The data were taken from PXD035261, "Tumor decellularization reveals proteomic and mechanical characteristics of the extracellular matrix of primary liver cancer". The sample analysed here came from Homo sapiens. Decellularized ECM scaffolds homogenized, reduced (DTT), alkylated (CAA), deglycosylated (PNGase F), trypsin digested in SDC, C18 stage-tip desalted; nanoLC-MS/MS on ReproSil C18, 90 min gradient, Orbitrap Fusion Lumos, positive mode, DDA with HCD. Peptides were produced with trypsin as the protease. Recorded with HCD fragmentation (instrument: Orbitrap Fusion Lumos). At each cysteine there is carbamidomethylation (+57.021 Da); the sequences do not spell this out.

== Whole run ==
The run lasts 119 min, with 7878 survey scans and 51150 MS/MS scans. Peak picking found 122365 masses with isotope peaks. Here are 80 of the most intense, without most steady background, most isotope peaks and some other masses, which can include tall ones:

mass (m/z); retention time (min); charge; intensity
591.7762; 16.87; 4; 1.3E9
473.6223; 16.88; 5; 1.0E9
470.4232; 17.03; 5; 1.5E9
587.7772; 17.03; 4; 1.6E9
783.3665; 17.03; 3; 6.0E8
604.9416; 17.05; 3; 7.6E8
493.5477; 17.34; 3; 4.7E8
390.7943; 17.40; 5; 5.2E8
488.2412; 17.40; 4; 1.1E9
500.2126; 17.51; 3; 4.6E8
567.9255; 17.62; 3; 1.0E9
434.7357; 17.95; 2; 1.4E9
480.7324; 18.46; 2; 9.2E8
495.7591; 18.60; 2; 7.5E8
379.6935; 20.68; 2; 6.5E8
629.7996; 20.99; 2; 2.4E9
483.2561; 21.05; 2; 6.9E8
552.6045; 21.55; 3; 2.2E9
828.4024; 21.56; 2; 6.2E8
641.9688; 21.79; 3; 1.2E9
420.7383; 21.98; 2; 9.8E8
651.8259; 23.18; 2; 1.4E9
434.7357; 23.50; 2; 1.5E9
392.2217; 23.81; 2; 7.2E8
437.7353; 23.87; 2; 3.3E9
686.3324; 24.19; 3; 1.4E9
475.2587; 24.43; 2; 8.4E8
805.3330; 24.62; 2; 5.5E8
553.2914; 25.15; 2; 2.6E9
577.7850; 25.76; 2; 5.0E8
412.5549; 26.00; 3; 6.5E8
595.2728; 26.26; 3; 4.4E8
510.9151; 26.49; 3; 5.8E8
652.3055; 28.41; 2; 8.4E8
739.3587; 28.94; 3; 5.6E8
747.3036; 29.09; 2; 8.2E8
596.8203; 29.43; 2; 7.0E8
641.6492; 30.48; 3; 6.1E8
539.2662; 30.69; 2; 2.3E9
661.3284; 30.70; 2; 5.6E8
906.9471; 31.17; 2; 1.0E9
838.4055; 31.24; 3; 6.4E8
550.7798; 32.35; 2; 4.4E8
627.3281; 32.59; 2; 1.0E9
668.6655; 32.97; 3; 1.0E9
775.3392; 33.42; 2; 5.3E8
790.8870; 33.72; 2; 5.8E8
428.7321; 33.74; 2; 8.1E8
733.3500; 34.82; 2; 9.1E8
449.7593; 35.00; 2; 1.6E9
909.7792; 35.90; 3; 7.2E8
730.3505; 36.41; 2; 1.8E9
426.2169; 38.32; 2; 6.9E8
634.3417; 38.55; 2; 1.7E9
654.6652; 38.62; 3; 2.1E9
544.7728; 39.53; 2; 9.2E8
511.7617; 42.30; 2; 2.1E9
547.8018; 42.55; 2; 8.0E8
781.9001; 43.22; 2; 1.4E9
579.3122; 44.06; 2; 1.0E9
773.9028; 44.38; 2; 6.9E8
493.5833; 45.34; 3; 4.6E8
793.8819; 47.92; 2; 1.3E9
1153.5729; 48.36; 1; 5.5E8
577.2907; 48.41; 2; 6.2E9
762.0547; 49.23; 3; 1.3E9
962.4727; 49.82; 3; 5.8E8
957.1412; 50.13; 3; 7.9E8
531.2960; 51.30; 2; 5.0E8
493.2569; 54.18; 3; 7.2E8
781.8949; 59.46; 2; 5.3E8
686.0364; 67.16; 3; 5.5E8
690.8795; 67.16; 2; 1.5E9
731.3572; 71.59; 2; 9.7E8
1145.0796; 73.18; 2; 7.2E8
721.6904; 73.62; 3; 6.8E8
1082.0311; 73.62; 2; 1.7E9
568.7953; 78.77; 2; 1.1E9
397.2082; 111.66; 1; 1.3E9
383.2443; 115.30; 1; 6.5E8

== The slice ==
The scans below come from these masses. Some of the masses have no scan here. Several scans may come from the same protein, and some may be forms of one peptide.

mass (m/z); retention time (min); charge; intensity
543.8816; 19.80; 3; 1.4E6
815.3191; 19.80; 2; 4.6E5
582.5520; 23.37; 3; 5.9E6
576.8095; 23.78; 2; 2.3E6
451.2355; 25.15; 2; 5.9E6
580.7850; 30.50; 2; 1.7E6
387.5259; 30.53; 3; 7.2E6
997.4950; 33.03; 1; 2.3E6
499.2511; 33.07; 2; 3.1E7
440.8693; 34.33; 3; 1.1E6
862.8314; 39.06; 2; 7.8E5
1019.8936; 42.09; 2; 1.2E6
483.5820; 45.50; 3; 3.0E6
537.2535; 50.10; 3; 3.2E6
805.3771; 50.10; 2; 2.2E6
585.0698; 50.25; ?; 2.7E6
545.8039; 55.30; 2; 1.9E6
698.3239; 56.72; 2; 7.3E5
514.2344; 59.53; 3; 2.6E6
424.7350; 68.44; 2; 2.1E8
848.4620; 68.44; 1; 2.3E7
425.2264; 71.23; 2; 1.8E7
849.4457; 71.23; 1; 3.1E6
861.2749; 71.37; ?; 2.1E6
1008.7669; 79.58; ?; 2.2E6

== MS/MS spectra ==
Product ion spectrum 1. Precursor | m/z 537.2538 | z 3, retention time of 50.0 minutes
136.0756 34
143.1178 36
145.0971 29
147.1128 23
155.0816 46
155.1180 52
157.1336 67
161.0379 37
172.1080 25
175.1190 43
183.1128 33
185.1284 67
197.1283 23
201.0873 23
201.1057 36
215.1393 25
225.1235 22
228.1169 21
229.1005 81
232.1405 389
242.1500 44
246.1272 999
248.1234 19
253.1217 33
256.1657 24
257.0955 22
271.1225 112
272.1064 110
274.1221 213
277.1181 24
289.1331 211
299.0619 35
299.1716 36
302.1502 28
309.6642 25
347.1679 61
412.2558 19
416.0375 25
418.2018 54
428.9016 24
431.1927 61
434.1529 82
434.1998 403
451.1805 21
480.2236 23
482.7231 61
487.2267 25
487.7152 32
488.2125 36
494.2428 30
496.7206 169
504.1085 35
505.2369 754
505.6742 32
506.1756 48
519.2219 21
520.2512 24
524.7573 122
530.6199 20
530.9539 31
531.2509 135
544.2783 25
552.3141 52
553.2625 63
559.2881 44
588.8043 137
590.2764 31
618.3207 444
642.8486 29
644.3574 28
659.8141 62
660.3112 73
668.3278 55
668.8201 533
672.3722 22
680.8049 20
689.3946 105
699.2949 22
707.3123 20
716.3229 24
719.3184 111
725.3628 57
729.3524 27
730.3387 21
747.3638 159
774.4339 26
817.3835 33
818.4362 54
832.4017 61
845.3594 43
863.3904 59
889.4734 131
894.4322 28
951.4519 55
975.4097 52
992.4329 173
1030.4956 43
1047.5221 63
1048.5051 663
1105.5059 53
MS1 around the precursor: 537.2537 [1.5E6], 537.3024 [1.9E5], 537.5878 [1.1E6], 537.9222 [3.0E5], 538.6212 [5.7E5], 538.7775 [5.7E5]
Likeliest peptide: CICKPGFQ(deam)LASDGR
Posterior probability: 99%
Other possibilities: none close
From: Fibrillin-1 (FBN1, P35555)
Peak assignments: y1 175.1190 | y2 232.1405 | y3 347.1679 | y4 434.1998 | y5 505.2369 | y5++ 253.1217 | y6 618.3207 | y6++ 309.6642 | y7 747.3638 | y8 894.4322 | y9 951.4519 | y10 1048.5051 | y10++ 524.7573 | y11++ 588.8043 | y12++ 668.8201 | y13++ 725.3628 | b2 274.1221 | b3 434.1529 | b6 716.3229 | b7 863.3904 | b8 992.4329 | b8++ 496.7206 | b9++ 553.2625 | y5-H2O 487.2267 | y5-NH3 488.2125 | y7-H2O 729.3524 | y7-NH3 730.3387 | y10-H2O 1030.4956 | y12-H2O++ 659.8141 | y12-NH3++ 660.3112 | b6-NH3 699.2949 | b8-NH3 975.4097 | b8-H2O++ 487.7152 | b12-H2O++ 680.8049 | a2 246.1272 | prec-H2O+++ 531.2509 | internal-PG 155.0816 | internal-LA-CO 157.1336 | internal-LA 185.1284 | internal-FQ(deam) 277.1181 | internal-CK 289.1331 | internal-PGF 302.1502 | internal-PGFQ(deam) 431.1927 | internal-PGFQ(deam)L 544.2783

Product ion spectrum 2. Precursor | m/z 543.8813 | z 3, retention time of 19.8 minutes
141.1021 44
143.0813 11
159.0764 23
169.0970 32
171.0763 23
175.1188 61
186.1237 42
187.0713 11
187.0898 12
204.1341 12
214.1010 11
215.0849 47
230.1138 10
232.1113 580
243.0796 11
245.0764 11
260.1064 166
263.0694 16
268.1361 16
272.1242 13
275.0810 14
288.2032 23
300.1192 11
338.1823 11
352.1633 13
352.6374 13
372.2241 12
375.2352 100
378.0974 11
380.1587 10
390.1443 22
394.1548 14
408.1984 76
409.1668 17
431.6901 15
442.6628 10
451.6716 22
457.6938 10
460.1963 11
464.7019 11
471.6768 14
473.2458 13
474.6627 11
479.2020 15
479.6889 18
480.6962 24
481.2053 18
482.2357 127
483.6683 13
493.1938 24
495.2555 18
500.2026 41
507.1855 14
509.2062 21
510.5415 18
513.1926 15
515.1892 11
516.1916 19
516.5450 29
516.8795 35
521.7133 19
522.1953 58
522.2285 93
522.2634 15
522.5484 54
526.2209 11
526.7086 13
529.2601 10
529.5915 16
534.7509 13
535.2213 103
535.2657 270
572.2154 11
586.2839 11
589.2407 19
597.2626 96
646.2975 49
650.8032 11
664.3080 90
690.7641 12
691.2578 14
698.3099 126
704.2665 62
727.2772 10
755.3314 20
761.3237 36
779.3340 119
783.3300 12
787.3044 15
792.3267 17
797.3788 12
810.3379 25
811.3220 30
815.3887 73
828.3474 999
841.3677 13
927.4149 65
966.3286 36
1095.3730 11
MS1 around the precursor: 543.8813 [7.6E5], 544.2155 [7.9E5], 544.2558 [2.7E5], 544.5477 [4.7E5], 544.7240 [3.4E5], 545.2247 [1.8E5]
Likeliest peptide: GKNCEDM(ox)DECSIR
Posterior probability: 99%
Other possibilities: none close
From: Fibrillin-1 (FBN1, P35555)
Peak assignments: y1 175.1188 | y2 288.2032 | y3 375.2352 | y4 535.2657 | y4++ 268.1361 | y5 664.3080 | y6 779.3340 | b2 186.1237 | b4 460.1963 | b5 589.2407 | b6 704.2665 | b6++ 352.6374 | b8 966.3286 | b8++ 483.6683 | b9 1095.3730 | y5-H2O 646.2975 | y6-H2O 761.3237 | b2-NH3 169.0970 | b5-NH3 572.2154 | b7-CH4SO 787.3044 | b8-H2O++ 474.6627 | prec-CH4SO+++ 522.5484 | internal-DM(ox)D 378.0974

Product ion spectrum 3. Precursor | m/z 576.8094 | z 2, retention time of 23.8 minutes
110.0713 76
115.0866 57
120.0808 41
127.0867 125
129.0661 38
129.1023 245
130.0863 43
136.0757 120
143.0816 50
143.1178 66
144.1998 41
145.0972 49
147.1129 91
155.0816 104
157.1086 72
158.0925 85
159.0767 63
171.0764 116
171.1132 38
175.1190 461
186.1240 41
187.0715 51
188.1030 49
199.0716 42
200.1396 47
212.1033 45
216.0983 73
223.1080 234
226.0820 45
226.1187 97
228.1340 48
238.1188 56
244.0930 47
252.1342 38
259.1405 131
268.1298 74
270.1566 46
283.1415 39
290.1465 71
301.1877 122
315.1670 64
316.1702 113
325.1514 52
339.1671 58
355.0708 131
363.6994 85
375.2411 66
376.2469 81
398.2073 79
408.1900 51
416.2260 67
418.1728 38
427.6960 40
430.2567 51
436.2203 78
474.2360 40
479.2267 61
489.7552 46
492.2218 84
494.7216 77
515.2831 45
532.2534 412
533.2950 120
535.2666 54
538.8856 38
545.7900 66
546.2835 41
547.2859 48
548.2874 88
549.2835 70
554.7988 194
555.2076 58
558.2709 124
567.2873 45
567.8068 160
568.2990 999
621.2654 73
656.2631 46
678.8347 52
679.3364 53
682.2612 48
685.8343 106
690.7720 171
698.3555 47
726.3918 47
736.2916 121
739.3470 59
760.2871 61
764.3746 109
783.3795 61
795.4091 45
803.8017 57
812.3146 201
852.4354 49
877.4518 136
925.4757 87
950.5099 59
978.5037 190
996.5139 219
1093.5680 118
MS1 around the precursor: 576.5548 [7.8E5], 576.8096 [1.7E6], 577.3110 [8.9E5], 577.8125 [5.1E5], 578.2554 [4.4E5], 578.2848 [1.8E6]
Likeliest peptide: RAGYQSTLTR
Posterior probability: 98%
Other possibilities: none close
From: Fibrillin-1 (FBN1, P35555)
Peak assignments: y1 175.1190 | y8 925.4757 | y9 996.5139 | b7 764.3746 | b8 877.4518 | b9 978.5037 | b9++ 489.7552 | y1-H2O 157.1086 | y1-NH3 158.0925 | y2-NH3 259.1405 | a9 950.5099 | prec-H2O++ 567.8068 | prec-NH3++ 568.2990 | imm(Y) 136.0757

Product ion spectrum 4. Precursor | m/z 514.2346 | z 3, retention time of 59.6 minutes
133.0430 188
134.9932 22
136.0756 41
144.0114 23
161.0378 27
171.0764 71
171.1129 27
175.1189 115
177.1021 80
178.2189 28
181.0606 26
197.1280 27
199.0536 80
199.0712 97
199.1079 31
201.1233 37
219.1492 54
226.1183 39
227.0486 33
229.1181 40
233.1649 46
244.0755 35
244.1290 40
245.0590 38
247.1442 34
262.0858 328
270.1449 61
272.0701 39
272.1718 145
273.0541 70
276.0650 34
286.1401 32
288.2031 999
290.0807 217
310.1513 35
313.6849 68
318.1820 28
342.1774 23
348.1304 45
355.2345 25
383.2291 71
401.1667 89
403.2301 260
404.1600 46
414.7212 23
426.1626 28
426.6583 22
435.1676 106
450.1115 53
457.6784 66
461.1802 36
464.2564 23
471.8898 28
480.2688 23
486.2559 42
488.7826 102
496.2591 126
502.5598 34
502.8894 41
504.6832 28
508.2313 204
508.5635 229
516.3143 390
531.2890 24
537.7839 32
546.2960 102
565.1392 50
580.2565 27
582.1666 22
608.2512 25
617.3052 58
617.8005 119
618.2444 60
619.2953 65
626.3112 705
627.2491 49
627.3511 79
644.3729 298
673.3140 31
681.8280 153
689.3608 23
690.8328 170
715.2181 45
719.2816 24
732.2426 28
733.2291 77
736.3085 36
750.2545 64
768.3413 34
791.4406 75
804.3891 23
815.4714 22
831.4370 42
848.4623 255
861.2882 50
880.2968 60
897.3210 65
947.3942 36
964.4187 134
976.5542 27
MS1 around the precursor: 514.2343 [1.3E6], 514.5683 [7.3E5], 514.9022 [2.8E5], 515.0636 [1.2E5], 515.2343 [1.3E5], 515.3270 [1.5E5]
Likeliest peptide: CECN(deam)KGFQLDLR
Posterior probability: 99%
Other possibilities: none close
From: Fibrillin-1 (FBN1, P35555)
Peak assignments: y1 175.1189 | y2 288.2031 | y3 403.2301 | y4 516.3143 | y5 644.3729 | y6 791.4406 | y7 848.4623 | y8 976.5542 | y8++ 488.7826 | y9++ 546.2960 | y10++ 626.3112 | y11++ 690.8328 | b2 290.0807 | b3 450.1115 | b4 565.1392 | b6 750.2545 | b7 897.3210 | b10++ 627.2491 | y5-NH3 627.3511 | y5-H2O++ 313.6849 | y7-NH3 831.4370 | y8-NH3++ 480.2688 | y9-NH3++ 537.7839 | y10-H2O++ 617.3052 | y10-NH3++ 617.8005 | y11-H2O++ 681.8280 | b2-H2O 272.0701 | b6-H2O 732.2426 | b6-NH3 733.2291 | b7-NH3 880.2968 | b8-NH3++ 504.6832 | b10-H2O++ 618.2444 | a1 133.0430 | a2 262.0858 | prec-H2O+++ 508.2313 | prec-NH3+++ 508.5635 | internal-LD-CO 201.1233 | internal-LD 229.1181 | internal-N(deam)K 244.1290 | internal-CN(deam) 276.0650 | internal-CN(deam)K 404.1600 | internal-CN(deam)KG 461.1802

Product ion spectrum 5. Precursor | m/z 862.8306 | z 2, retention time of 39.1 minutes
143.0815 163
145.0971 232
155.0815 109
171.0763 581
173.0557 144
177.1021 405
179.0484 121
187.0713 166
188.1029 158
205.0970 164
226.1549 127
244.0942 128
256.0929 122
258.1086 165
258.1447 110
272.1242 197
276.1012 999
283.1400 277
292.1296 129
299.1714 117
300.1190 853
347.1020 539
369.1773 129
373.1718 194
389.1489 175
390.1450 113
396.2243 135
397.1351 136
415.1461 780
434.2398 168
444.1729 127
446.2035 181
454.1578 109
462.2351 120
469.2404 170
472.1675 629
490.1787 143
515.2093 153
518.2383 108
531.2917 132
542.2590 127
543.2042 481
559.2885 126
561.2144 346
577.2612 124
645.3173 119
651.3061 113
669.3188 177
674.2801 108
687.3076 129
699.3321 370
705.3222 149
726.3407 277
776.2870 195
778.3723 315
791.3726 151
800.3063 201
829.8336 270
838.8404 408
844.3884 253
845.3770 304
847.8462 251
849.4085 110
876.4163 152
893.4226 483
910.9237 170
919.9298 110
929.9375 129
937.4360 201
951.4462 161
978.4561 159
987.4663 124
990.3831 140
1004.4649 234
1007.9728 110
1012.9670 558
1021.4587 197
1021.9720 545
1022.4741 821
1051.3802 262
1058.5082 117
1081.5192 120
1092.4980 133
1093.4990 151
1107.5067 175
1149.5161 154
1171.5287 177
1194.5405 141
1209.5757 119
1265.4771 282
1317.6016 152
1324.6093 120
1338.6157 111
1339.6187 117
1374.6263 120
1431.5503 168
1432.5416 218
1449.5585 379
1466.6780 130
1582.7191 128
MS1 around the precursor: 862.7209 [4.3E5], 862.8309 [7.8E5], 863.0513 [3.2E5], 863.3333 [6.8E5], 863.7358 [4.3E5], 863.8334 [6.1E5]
Likeliest peptide: GECIDVDECEKNPC
Posterior probability: 99%
Other possibilities: none close
From: Fibrillin-1 (FBN1, P35555)
Peak assignments: y1 179.0484 | y2 276.1012 | y3 390.1450 | y4 518.2383 | y8 1051.3802 | y10 1265.4771 | b2 187.0713 | b3 347.1020 | b6 674.2801 | b12 1449.5585 | b12-H2O 1431.5503 | b12-NH3 1432.5416

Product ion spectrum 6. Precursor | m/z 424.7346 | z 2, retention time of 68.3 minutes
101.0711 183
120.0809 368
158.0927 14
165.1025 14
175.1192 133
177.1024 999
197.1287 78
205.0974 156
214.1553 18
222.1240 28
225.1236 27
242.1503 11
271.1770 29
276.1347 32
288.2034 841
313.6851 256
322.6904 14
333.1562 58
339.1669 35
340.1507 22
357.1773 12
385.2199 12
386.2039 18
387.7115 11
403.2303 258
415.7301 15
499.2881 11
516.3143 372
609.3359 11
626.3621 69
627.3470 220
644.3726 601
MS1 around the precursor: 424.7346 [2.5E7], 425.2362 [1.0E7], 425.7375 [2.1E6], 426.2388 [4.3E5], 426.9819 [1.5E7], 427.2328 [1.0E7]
Compared with scan 4, this peptide measures about 692.23 Da lighter. Recurring here: that scan's y1, y2, y3, y4 and y5. Moved by the same mass: that scan's b7 to 205.0974 (b2 here).
Likeliest peptide: GFQLDLR
Posterior probability: 99%
Other possibilities: none close
From: Fibrillin-1 (FBN1, P35555)
Peak assignments: y1 175.1192 | y2 288.2034 | y3 403.2303 | y4 516.3143 | y5 644.3726 | y5++ 322.6904 | b2 205.0974 | b3 333.1562 | y1-NH3 158.0927 | y2-NH3 271.1770 | y3-H2O 385.2199 | y3-NH3 386.2039 | y4-NH3 499.2881 | y5-H2O 626.3621 | y5-NH3 627.3470 | y5-H2O++ 313.6851 | y6-NH3++ 387.7115 | a2 177.1024 | prec-H2O++ 415.7301 | internal-QL-CO 214.1553 | internal-QL 242.1503 | internal-FQ 276.1347 | internal-QLD 357.1773 | imm(Q) 101.0711 | imm(F) 120.0809

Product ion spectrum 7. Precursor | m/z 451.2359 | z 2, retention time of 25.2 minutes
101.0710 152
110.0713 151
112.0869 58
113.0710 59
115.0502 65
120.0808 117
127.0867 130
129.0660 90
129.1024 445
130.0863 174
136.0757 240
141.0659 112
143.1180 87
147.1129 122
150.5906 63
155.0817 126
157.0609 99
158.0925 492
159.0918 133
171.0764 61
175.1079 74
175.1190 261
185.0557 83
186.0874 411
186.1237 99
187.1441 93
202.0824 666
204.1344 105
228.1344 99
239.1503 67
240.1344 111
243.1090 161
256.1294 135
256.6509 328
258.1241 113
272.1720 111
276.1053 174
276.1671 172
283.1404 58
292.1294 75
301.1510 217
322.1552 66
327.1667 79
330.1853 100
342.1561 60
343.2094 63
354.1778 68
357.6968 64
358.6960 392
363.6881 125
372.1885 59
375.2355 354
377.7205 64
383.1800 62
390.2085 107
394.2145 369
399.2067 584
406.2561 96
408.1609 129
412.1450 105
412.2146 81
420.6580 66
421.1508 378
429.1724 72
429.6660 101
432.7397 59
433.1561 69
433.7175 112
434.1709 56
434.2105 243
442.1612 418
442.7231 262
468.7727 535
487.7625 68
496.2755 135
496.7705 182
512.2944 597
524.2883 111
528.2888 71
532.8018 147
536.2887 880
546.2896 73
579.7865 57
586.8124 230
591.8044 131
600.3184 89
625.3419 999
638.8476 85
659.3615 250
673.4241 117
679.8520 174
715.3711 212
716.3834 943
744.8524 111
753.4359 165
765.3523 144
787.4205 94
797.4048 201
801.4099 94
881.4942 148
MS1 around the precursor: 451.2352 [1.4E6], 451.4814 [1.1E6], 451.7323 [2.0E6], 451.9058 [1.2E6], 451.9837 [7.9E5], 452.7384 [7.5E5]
Likeliest peptide: NAGFHVTR
Posterior probability: 99%
Other possibilities: none close
From: Fibrillin-1 (FBN1, P35555)
Peak assignments: y1 175.1190 | y2 276.1671 | y3 375.2355 | y4 512.2944 | y4++ 256.6509 | y5 659.3615 | y5++ 330.1853 | y6 716.3834 | y6++ 358.6960 | y7 787.4205 | y7++ 394.2145 | b2 186.0874 | b3 243.1090 | a2 158.0925 | prec-NH3++ 442.7231 | internal-GFH 342.1561 | imm(H) 110.0713 | imm(R-NH3) 112.0869 | imm(F) 120.0808

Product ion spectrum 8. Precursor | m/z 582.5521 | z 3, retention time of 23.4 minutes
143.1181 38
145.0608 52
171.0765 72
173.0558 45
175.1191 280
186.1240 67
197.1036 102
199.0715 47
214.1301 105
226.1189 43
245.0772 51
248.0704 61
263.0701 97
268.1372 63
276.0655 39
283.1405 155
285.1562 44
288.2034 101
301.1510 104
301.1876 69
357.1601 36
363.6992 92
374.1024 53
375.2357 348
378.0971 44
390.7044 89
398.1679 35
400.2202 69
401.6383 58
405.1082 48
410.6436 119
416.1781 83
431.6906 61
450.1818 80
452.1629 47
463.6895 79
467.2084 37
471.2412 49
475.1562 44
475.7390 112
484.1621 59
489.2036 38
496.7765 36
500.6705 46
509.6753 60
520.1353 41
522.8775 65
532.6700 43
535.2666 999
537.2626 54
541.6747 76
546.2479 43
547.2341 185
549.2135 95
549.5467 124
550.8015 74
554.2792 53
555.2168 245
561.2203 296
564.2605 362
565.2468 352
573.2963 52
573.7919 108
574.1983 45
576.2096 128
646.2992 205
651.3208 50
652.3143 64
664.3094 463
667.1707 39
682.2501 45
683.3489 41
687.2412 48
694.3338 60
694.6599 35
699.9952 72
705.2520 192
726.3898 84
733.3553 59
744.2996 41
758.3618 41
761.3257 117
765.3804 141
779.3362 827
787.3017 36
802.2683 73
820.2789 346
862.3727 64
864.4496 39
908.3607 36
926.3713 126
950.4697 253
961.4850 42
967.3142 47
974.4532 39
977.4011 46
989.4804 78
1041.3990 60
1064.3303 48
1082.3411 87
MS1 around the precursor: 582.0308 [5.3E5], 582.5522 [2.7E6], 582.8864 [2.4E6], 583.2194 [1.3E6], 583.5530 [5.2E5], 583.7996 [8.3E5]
Compared with scan 2, the neutral mass is about 116.01 Da heavier. Shared peaks include that scan's y1, y2, y3, y4, y4++, y5 and y6. Shifted by that mass, divided by the ion's charge: that scan's b4 to 576.2096 (b5 here), b5 to 705.2520 (b6 here), b6 to 820.2789 (b7 here), b6++ to 410.6436 (b7++ here), b8 to 1082.3411 (b9 here).
Likeliest peptide: DGKN(deam)CEDM(ox)DECSIR
Posterior probability: 99%
Other possibilities: none close
From: Fibrillin-1 (FBN1, P35555)
Peak assignments: y1 175.1191 | y2 288.2034 | y3 375.2357 | y4 535.2666 | y4++ 268.1372 | y5 664.3094 | y6 779.3362 | y7 926.3713 | y7++ 463.6895 | y8 1041.3990 | y12++ 787.3017 | b2 173.0558 | b3 301.1510 | b4 416.1781 | b5 576.2096 | b6 705.2520 | b7 820.2789 | b7++ 410.6436 | b8 967.3142 | b8++ 484.1621 | b9 1082.3411 | b9++ 541.6747 | y5-H2O 646.2992 | y6-H2O 761.3257 | y7-CH4SO 862.3727 | y7-H2O 908.3607 | y7-CH4SO++ 431.6906 | y8-CH4SO 977.4011 | b3-H2O 283.1405 | b4-H2O 398.1679 | b6-H2O 687.2412 | b7-H2O 802.2683 | b7-H2O++ 401.6383 | b8-H2O++ 475.1562 | b9-H2O 1064.3303 | b9-H2O++ 532.6700 | a2 145.0608 | prec-CH4SO+++ 561.2203 | internal-GK 186.1240 | internal-ED 245.0772 | internal-CS 248.0704 | internal-DM(ox) 263.0701 | internal-N(deam)C 276.0655 | internal-DM(ox)D 378.0971 | internal-N(deam)CE 405.1082 | internal-N(deam)CED 520.1353

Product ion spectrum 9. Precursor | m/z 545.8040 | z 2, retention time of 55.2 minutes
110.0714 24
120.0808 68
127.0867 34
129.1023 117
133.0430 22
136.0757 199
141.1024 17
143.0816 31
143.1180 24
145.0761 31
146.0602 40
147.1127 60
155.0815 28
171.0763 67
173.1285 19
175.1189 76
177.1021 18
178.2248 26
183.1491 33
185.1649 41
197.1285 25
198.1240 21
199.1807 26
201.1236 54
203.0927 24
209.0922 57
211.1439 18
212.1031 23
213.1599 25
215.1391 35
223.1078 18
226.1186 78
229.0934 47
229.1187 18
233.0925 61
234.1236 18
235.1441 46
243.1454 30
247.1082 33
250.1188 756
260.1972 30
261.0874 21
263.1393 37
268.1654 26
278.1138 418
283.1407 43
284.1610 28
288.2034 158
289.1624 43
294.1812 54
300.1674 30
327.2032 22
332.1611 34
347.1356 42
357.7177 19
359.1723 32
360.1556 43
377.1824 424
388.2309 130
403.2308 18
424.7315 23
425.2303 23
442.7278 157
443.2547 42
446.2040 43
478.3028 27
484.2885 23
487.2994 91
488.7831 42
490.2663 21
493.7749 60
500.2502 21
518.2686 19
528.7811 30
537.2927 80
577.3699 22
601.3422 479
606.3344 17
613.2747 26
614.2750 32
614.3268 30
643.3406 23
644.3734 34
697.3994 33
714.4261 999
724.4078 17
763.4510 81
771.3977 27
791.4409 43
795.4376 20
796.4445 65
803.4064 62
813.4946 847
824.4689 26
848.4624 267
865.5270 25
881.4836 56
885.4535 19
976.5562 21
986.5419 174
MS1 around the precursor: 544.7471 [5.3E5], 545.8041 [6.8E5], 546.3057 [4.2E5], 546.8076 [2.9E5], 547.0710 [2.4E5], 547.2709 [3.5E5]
Against scan 6, this peptide measures about 242.14 Da heavier. Shared peaks include scan 6's y1, y2, y3 and y5.
Likeliest peptide: NKGFQLDLR
Posterior probability: 85%
Other possibilities: none close
From: Fibrillin-1 (FBN1, P35555)
Peak assignments: y1 175.1189 | y2 288.2034 | y3 403.2308 | y5 644.3734 | y6 791.4409 | y7 848.4624 | y7++ 424.7315 | y8 976.5562 | y8++ 488.7831 | b2 243.1454 | b3 300.1674 | b7 803.4064 | b2-NH3 226.1186 | b3-NH3 283.1407 | prec-NH3++ 537.2927 | imm(F) 120.0808 | y7++ iso1 425.2303

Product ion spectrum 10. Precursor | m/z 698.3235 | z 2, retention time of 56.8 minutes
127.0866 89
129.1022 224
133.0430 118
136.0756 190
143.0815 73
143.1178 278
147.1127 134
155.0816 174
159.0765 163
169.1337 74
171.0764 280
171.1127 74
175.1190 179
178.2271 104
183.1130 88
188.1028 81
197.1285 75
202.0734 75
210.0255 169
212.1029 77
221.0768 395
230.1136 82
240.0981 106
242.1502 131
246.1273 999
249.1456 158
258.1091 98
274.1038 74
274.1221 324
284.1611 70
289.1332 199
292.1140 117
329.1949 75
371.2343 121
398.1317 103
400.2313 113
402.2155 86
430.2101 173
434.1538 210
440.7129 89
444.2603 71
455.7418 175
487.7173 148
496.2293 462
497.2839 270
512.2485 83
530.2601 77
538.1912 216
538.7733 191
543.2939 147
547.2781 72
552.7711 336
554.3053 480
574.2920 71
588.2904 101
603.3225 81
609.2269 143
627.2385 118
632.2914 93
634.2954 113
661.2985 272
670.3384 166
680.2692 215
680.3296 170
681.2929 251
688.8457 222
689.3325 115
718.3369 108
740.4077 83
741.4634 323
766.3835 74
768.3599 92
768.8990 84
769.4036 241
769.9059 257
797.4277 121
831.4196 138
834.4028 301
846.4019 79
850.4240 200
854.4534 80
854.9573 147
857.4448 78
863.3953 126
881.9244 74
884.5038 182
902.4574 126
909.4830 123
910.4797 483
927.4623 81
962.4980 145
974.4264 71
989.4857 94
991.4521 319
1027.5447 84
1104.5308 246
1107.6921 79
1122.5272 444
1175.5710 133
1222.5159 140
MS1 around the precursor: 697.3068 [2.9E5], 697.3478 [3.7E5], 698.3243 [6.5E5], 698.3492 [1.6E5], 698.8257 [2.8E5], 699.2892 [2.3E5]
Against scan 1, this peptide measures about 214.11 Da lighter. The peaks in common include scan 1's b2, b3 and b7. Moved by the same mass: scan 1's y8 to 680.3296 (y6 here), y10 to 834.4028 (y8 here).
Likeliest peptide: CICKPGFQLASD
Posterior probability: 99%
Other possibilities: none close
From: Fibrillin-1 (FBN1, P35555)
Peak assignments: y2 221.0768 | y3 292.1140 | y6 680.3296 | y8 834.4028 | y9 962.4980 | y10 1122.5272 | b2 274.1221 | b3 434.1538 | b7 863.3953 | b8 991.4521 | b8++ 496.2293 | b9 1104.5308 | b9++ 552.7711 | b10 1175.5710 | b10++ 588.2904 | y3-H2O 274.1038 | b8-NH3 974.4264 | b8-NH3++ 487.7173 | a1 133.0430 | a2 246.1273 | internal-ICK 402.2155 | internal-PGFQ 430.2101 | internal-PGFQL 543.2939

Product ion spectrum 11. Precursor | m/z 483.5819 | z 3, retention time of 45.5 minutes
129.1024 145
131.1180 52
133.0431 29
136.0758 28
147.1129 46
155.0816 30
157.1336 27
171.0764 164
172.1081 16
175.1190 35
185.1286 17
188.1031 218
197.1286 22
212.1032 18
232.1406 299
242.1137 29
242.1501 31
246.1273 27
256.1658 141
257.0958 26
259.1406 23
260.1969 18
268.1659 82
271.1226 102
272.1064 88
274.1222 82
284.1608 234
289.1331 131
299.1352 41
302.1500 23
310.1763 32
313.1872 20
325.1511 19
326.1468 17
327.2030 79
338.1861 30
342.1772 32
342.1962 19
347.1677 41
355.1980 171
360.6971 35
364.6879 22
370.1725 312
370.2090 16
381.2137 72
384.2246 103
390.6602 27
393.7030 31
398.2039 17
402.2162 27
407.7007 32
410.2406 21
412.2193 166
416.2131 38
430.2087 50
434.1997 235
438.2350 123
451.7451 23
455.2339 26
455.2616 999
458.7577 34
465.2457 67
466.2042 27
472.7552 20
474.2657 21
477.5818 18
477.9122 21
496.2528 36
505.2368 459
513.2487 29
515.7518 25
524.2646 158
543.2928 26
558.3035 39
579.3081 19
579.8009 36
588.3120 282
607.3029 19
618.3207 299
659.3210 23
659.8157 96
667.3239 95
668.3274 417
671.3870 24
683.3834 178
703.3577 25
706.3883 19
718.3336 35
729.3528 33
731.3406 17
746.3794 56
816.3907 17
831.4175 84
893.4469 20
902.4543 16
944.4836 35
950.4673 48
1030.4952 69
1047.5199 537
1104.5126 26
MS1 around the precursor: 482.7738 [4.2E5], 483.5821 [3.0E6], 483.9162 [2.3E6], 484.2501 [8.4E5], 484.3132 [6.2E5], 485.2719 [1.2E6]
Compared with scan 1, this peptide measures about 161.02 Da lighter. The peaks in common include scan 1's y1, y2, y3, y4, y5 and y6. Shifted by that mass, divided by the ion's charge: that scan's b8 to 831.4175 (b7 here), b8++ to 416.2131 (b7++ here), b9++ to 472.7552 (b8++ here), y12++ to 588.3120 (y11++ here).
Likeliest peptide: ICKPGFQLASDGR
Posterior probability: 99%
Other possibilities: none close
From: Fibrillin-1 (FBN1, P35555)
Peak assignments: y1 175.1190 | y2 232.1406 | y3 347.1677 | y4 434.1997 | y5 505.2368 | y6 618.3207 | y7 746.3794 | y8 893.4469 | y9 950.4673 | y10 1047.5199 | y10++ 524.2646 | y11++ 588.3120 | y12++ 668.3274 | b2 274.1222 | b3 402.2162 | b6 703.3577 | b7 831.4175 | b7++ 416.2131 | b8++ 472.7552 | y7-NH3 729.3528 | y7-H2O++ 364.6879 | y10-NH3 1030.4952 | y10-NH3++ 515.7518 | y11-H2O++ 579.3081 | y11-NH3++ 579.8009 | y12-H2O++ 659.3210 | y12-NH3++ 659.8157 | b7-NH3++ 407.7007 | a2 246.1273 | prec-H2O+++ 477.5818 | internal-PG 155.0816 | internal-LA-CO 157.1336 | internal-LA 185.1286 | internal-QL 242.1501 | internal-CK 289.1331 | internal-PGF 302.1500 | internal-QLA 313.1872 | internal-PGFQ 430.2087 | internal-PGFQL 543.2928 | imm(C(cam)) 133.0431 | prec-H2O+++ iso1 477.9122

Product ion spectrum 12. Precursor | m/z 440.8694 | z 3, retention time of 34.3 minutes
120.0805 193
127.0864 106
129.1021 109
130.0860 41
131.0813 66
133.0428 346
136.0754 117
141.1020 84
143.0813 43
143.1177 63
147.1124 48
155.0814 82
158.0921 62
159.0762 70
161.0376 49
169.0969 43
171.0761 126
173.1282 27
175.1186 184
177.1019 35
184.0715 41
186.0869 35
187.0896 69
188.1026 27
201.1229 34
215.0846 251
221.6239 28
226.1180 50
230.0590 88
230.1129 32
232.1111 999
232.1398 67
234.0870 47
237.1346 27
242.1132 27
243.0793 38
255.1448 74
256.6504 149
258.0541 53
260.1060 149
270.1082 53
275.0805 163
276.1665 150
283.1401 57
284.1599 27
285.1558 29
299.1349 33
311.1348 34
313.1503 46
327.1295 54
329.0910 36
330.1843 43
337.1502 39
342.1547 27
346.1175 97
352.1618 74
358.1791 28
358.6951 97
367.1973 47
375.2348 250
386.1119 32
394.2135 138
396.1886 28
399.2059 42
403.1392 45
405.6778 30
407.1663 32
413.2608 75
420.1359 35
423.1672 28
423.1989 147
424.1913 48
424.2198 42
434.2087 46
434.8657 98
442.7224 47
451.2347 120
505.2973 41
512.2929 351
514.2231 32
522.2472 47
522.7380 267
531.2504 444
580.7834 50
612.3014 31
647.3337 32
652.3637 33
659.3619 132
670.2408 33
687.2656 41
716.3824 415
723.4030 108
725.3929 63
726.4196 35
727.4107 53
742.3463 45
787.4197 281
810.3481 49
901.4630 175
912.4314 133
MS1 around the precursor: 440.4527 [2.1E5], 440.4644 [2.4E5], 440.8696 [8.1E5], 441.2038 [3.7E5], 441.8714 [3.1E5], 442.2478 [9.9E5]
Against scan 7, this peptide measures about 419.13 Da heavier. The peaks in common include scan 7's y4, y4++, y5, y5++, y6, y6++, y7 and y7++.
Likeliest peptide: CVCNAGFHVTR
Posterior probability: 99%
Other possibilities: none close
From: Fibrillin-1 (FBN1, P35555)
Peak assignments: y1 175.1186 | y2 276.1665 | y3 375.2348 | y4 512.2929 | y4++ 256.6504 | y5 659.3619 | y5++ 330.1843 | y6 716.3824 | y6++ 358.6951 | y7 787.4197 | y7++ 394.2135 | y8 901.4630 | y8++ 451.2347 | y9++ 531.2504 | y10++ 580.7834 | b2 260.1060 | b3 420.1359 | y1-NH3 158.0921 | y8-NH3++ 442.7224 | y9-H2O++ 522.2472 | y9-NH3++ 522.7380 | a1 133.0428 | a2 232.1111 | prec-H2O+++ 434.8657 | internal-VT-CO 173.1282 | internal-NA 186.0869 | internal-VT 201.1229 | internal-HV 237.1346 | internal-CN 275.0805 | internal-GFH 342.1547 | internal-CNA 346.1175 | internal-CNAG 403.1392 | imm(F) 120.0805

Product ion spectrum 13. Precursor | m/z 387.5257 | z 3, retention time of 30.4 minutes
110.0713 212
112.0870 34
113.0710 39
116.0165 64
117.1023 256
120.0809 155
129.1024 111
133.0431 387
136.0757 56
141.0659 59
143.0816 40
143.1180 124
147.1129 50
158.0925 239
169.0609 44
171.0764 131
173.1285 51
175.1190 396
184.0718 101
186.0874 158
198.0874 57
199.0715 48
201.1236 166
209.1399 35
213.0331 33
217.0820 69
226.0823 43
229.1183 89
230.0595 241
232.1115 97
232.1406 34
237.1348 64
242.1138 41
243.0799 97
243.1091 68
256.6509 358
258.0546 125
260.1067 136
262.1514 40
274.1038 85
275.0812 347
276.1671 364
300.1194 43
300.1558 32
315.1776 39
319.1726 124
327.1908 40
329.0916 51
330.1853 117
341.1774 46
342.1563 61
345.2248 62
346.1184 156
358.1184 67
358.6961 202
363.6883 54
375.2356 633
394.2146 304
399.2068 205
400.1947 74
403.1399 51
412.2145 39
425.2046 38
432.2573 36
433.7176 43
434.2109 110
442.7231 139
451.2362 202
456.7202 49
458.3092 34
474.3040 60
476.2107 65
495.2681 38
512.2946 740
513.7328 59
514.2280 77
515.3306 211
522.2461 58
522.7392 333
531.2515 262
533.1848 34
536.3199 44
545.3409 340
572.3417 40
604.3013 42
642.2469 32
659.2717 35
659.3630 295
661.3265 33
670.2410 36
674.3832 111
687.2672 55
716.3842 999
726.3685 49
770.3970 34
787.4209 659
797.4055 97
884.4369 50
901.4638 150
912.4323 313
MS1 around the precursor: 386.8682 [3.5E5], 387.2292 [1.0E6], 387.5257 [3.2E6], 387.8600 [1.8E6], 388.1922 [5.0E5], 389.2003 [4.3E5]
Compared with scan 12, this peptide measures about 160.03 Da lighter. The peaks in common include scan 12's y5++, y6, y6++, y7, y7++, y8, y8++ and y9++. Moved by the same mass: that scan's b3 to 260.1067 (b2 here).
Likeliest peptide: VCNAGFHVTR
Posterior probability: 99%
Other possibilities: none close
From: Fibrillin-1 (FBN1, P35555)
Peak assignments: y1 175.1190 | y2 276.1671 | y3 375.2356 | y4 512.2946 | y4++ 256.6509 | y5 659.3630 | y5++ 330.1853 | y6 716.3842 | y6++ 358.6961 | y7 787.4209 | y7++ 394.2146 | y8 901.4638 | y8++ 451.2362 | y9++ 531.2515 | b2 260.1067 | y1-NH3 158.0925 | y4-NH3 495.2681 | y7-NH3 770.3970 | y8-NH3 884.4369 | y8-NH3++ 442.7231 | y9-H2O++ 522.2461 | y9-NH3++ 522.7392 | a2 232.1115 | internal-VT-CO 173.1285 | internal-NA 186.0874 | internal-VT 201.1236 | internal-HV-CO 209.1399 | internal-HV 237.1348 | internal-NAG 243.1091 | internal-CN 275.0812 | internal-GFH 342.1563 | internal-CNA 346.1184 | internal-CNAG 403.1399 | imm(H) 110.0713 | imm(R-NH3) 112.0870 | imm(F) 120.0809 | imm(C(cam)) 133.0431

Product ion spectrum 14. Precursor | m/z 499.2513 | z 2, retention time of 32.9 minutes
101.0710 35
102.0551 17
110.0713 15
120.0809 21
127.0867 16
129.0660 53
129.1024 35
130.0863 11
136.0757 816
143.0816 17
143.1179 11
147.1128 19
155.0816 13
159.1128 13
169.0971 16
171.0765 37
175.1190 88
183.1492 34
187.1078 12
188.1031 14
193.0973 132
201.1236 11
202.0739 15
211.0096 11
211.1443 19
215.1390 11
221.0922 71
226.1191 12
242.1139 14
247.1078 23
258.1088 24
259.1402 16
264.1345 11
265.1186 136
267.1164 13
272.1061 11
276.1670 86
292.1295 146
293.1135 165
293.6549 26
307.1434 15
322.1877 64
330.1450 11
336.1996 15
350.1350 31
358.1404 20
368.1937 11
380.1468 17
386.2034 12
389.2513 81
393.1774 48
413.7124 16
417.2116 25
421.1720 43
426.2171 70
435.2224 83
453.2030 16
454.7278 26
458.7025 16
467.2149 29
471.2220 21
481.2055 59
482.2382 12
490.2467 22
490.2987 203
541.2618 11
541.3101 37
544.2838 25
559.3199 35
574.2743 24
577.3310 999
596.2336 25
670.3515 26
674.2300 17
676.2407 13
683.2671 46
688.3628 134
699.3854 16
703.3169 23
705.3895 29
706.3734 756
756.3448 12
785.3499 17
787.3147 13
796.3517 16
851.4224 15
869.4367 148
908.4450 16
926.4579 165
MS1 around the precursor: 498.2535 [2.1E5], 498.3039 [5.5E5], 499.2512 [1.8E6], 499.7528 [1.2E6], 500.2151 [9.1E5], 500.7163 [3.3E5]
Likeliest peptide: AGYQ(deam)STLTR
Posterior probability: 99%
Other possibilities: none close
From: Fibrillin-1 (FBN1, P35555)
Peak assignments: y1 175.1190 | y2 276.1670 | y3 389.2513 | y4 490.2987 | y5 577.3310 | y6 706.3734 | y7 869.4367 | y7++ 435.2224 | y8 926.4579 | b2 129.0660 | b3 292.1295 | b4 421.1720 | y2-NH3 259.1402 | y5-H2O 559.3199 | y6-H2O 688.3628 | y7-H2O 851.4224 | y7-H2O++ 426.2171 | y8-H2O 908.4450 | y8-H2O++ 454.7278 | a2 101.0710 | a3 264.1345 | a4 393.1774 | prec-H2O++ 490.2467 | internal-GY-CO 193.0973 | internal-TL 215.1390 | internal-GY 221.0922 | internal-YQ(deam)-CO 265.1186 | internal-YQ(deam) 293.1135 | internal-GYQ(deam) 350.1350 | internal-YQ(deam)S 380.1468 | imm(Y) 136.0757

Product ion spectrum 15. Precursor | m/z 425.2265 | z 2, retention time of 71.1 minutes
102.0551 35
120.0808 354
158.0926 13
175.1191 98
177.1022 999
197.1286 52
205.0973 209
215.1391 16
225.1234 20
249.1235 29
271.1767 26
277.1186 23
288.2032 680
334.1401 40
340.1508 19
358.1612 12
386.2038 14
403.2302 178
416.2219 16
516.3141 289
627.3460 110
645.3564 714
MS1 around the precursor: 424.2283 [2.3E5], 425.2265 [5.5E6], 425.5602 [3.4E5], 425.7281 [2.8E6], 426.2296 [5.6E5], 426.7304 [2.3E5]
Against scan 6, this peptide measures about 0.98 Da heavier. Shared peaks include scan 6's b2, y1, y2, y3 and y4. Shifted by that mass: that scan's b3 to 334.1401, y5 to 645.3564.
Likeliest peptide: GFQ(deam)LDLR
Posterior probability: 99%
Other possibilities: none close
From: Fibrillin-1 (FBN1, P35555)
Peak assignments: y1 175.1191 | y2 288.2032 | y3 403.2302 | y4 516.3141 | y5 645.3564 | b2 205.0973 | b3 334.1401 | y1-NH3 158.0926 | y2-NH3 271.1767 | y3-NH3 386.2038 | y5-H2O 627.3460 | a2 177.1022 | prec-H2O++ 416.2219 | internal-FQ(deam)-CO 249.1235 | internal-FQ(deam) 277.1186 | internal-Q(deam)LD 358.1612 | imm(F) 120.0808

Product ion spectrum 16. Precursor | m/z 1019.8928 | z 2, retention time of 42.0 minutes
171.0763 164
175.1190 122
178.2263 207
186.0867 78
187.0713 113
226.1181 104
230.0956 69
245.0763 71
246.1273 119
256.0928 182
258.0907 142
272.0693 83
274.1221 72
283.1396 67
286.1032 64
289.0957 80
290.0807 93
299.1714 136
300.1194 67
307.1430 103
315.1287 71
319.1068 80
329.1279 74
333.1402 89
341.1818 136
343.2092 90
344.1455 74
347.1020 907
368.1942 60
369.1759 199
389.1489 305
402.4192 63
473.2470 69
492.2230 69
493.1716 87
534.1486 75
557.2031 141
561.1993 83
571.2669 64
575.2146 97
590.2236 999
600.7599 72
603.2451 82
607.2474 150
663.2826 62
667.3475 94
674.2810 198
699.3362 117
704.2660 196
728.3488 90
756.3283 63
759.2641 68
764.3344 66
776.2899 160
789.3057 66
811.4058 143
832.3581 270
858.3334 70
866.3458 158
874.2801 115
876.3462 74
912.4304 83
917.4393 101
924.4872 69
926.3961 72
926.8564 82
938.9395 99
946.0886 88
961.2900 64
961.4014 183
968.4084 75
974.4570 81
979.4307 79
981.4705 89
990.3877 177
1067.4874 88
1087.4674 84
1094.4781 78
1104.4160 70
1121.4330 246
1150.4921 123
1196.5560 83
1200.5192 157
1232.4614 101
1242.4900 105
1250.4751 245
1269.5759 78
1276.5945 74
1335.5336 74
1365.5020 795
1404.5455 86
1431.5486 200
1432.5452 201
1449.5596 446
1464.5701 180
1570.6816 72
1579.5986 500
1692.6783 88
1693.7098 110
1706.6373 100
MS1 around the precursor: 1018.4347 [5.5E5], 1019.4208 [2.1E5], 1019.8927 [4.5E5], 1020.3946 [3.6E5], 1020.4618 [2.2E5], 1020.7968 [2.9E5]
Compared with scan 5, this peptide measures about 314.12 Da heavier. The peaks in common include that scan's b2, b3, b6 and b12. Shifted by that mass: that scan's y1 to 493.1716 (y5 here), y2 to 590.2236 (y6 here), y3 to 704.2660 (y7 here), y4 to 832.3581 (y8 here), y8 to 1365.5020 (y12 here).
Likeliest peptide: GECIDVDECEKNPCAGGE
Posterior probability: 99%
Other possibilities: none close
From: Fibrillin-1 (FBN1, P35555)
Peak assignments: y4 333.1402 | y5 493.1716 | y6 590.2236 | y7 704.2660 | y8 832.3581 | y9 961.4014 | y10 1121.4330 | y11 1250.4751 | y12 1365.5020 | y13 1464.5701 | y14 1579.5986 | y15 1692.6783 | y16++ 926.8564 | b2 187.0713 | b3 347.1020 | b5 575.2146 | b6 674.2810 | b7 789.3057 | b12 1449.5596 | b14 1706.6373 | y4-H2O 315.1287 | y10-NH3 1104.4160 | y11-H2O 1232.4614 | b5-H2O 557.2031 | b12-H2O 1431.5486 | b12-NH3 1432.5452 | a3 319.1068 | internal-AGG 186.0867 | internal-PC-CO 230.0956 | internal-DE 245.0763 | internal-CI-CO 246.1273 | internal-PC 258.0907 | internal-EC-H2O 272.0693 | internal-CI 274.1221 | internal-CAG 289.0957 | internal-EC 290.0807 | internal-PCA 329.1279 | internal-VDE 344.1455 | internal-CID 389.1489 | internal-DECE 534.1486

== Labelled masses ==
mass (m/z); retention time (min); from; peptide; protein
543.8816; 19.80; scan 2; GKNCEDM(ox)DECSIR; FBN1
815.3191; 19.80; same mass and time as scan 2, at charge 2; GKNCEDM(ox)DECSIR; FBN1
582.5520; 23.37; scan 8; DGKN(deam)CEDM(ox)DECSIR; FBN1
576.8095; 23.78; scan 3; RAGYQSTLTR; FBN1
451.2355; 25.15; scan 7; NAGFHVTR; FBN1
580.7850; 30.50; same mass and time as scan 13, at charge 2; VCNAGFHVTR; FBN1
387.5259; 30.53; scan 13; VCNAGFHVTR; FBN1
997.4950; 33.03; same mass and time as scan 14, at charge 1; AGYQ(deam)STLTR; FBN1
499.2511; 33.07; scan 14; AGYQ(deam)STLTR; FBN1
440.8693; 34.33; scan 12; CVCNAGFHVTR; FBN1
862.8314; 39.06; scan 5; GECIDVDECEKNPC; FBN1
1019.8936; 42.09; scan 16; GECIDVDECEKNPCAGGE; FBN1
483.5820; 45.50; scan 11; ICKPGFQLASDGR; FBN1
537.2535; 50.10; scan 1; CICKPGFQ(deam)LASDGR; FBN1
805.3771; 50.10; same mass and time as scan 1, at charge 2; CICKPGFQ(deam)LASDGR; FBN1
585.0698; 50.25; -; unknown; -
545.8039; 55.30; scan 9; NKGFQLDLR; FBN1
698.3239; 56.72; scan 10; CICKPGFQLASD; FBN1
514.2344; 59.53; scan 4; CECN(deam)KGFQLDLR; FBN1
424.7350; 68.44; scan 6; GFQLDLR; FBN1
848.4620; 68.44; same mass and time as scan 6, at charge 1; GFQLDLR; FBN1
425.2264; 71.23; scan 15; GFQ(deam)LDLR; FBN1
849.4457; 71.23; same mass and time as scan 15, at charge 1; GFQ(deam)LDLR; FBN1
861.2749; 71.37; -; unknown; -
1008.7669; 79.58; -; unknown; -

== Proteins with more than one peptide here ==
- Scans 1, 2, 3, 4, 5, 6, 7, 8, 9, 10, 11, 12, 13, 14, 15 and 16: 15 peptides of Fibrillin-1 (FBN1, P35555). These scans cover residues 474-503, 516-525, 555-579 and 596-609 of its 2871 residues.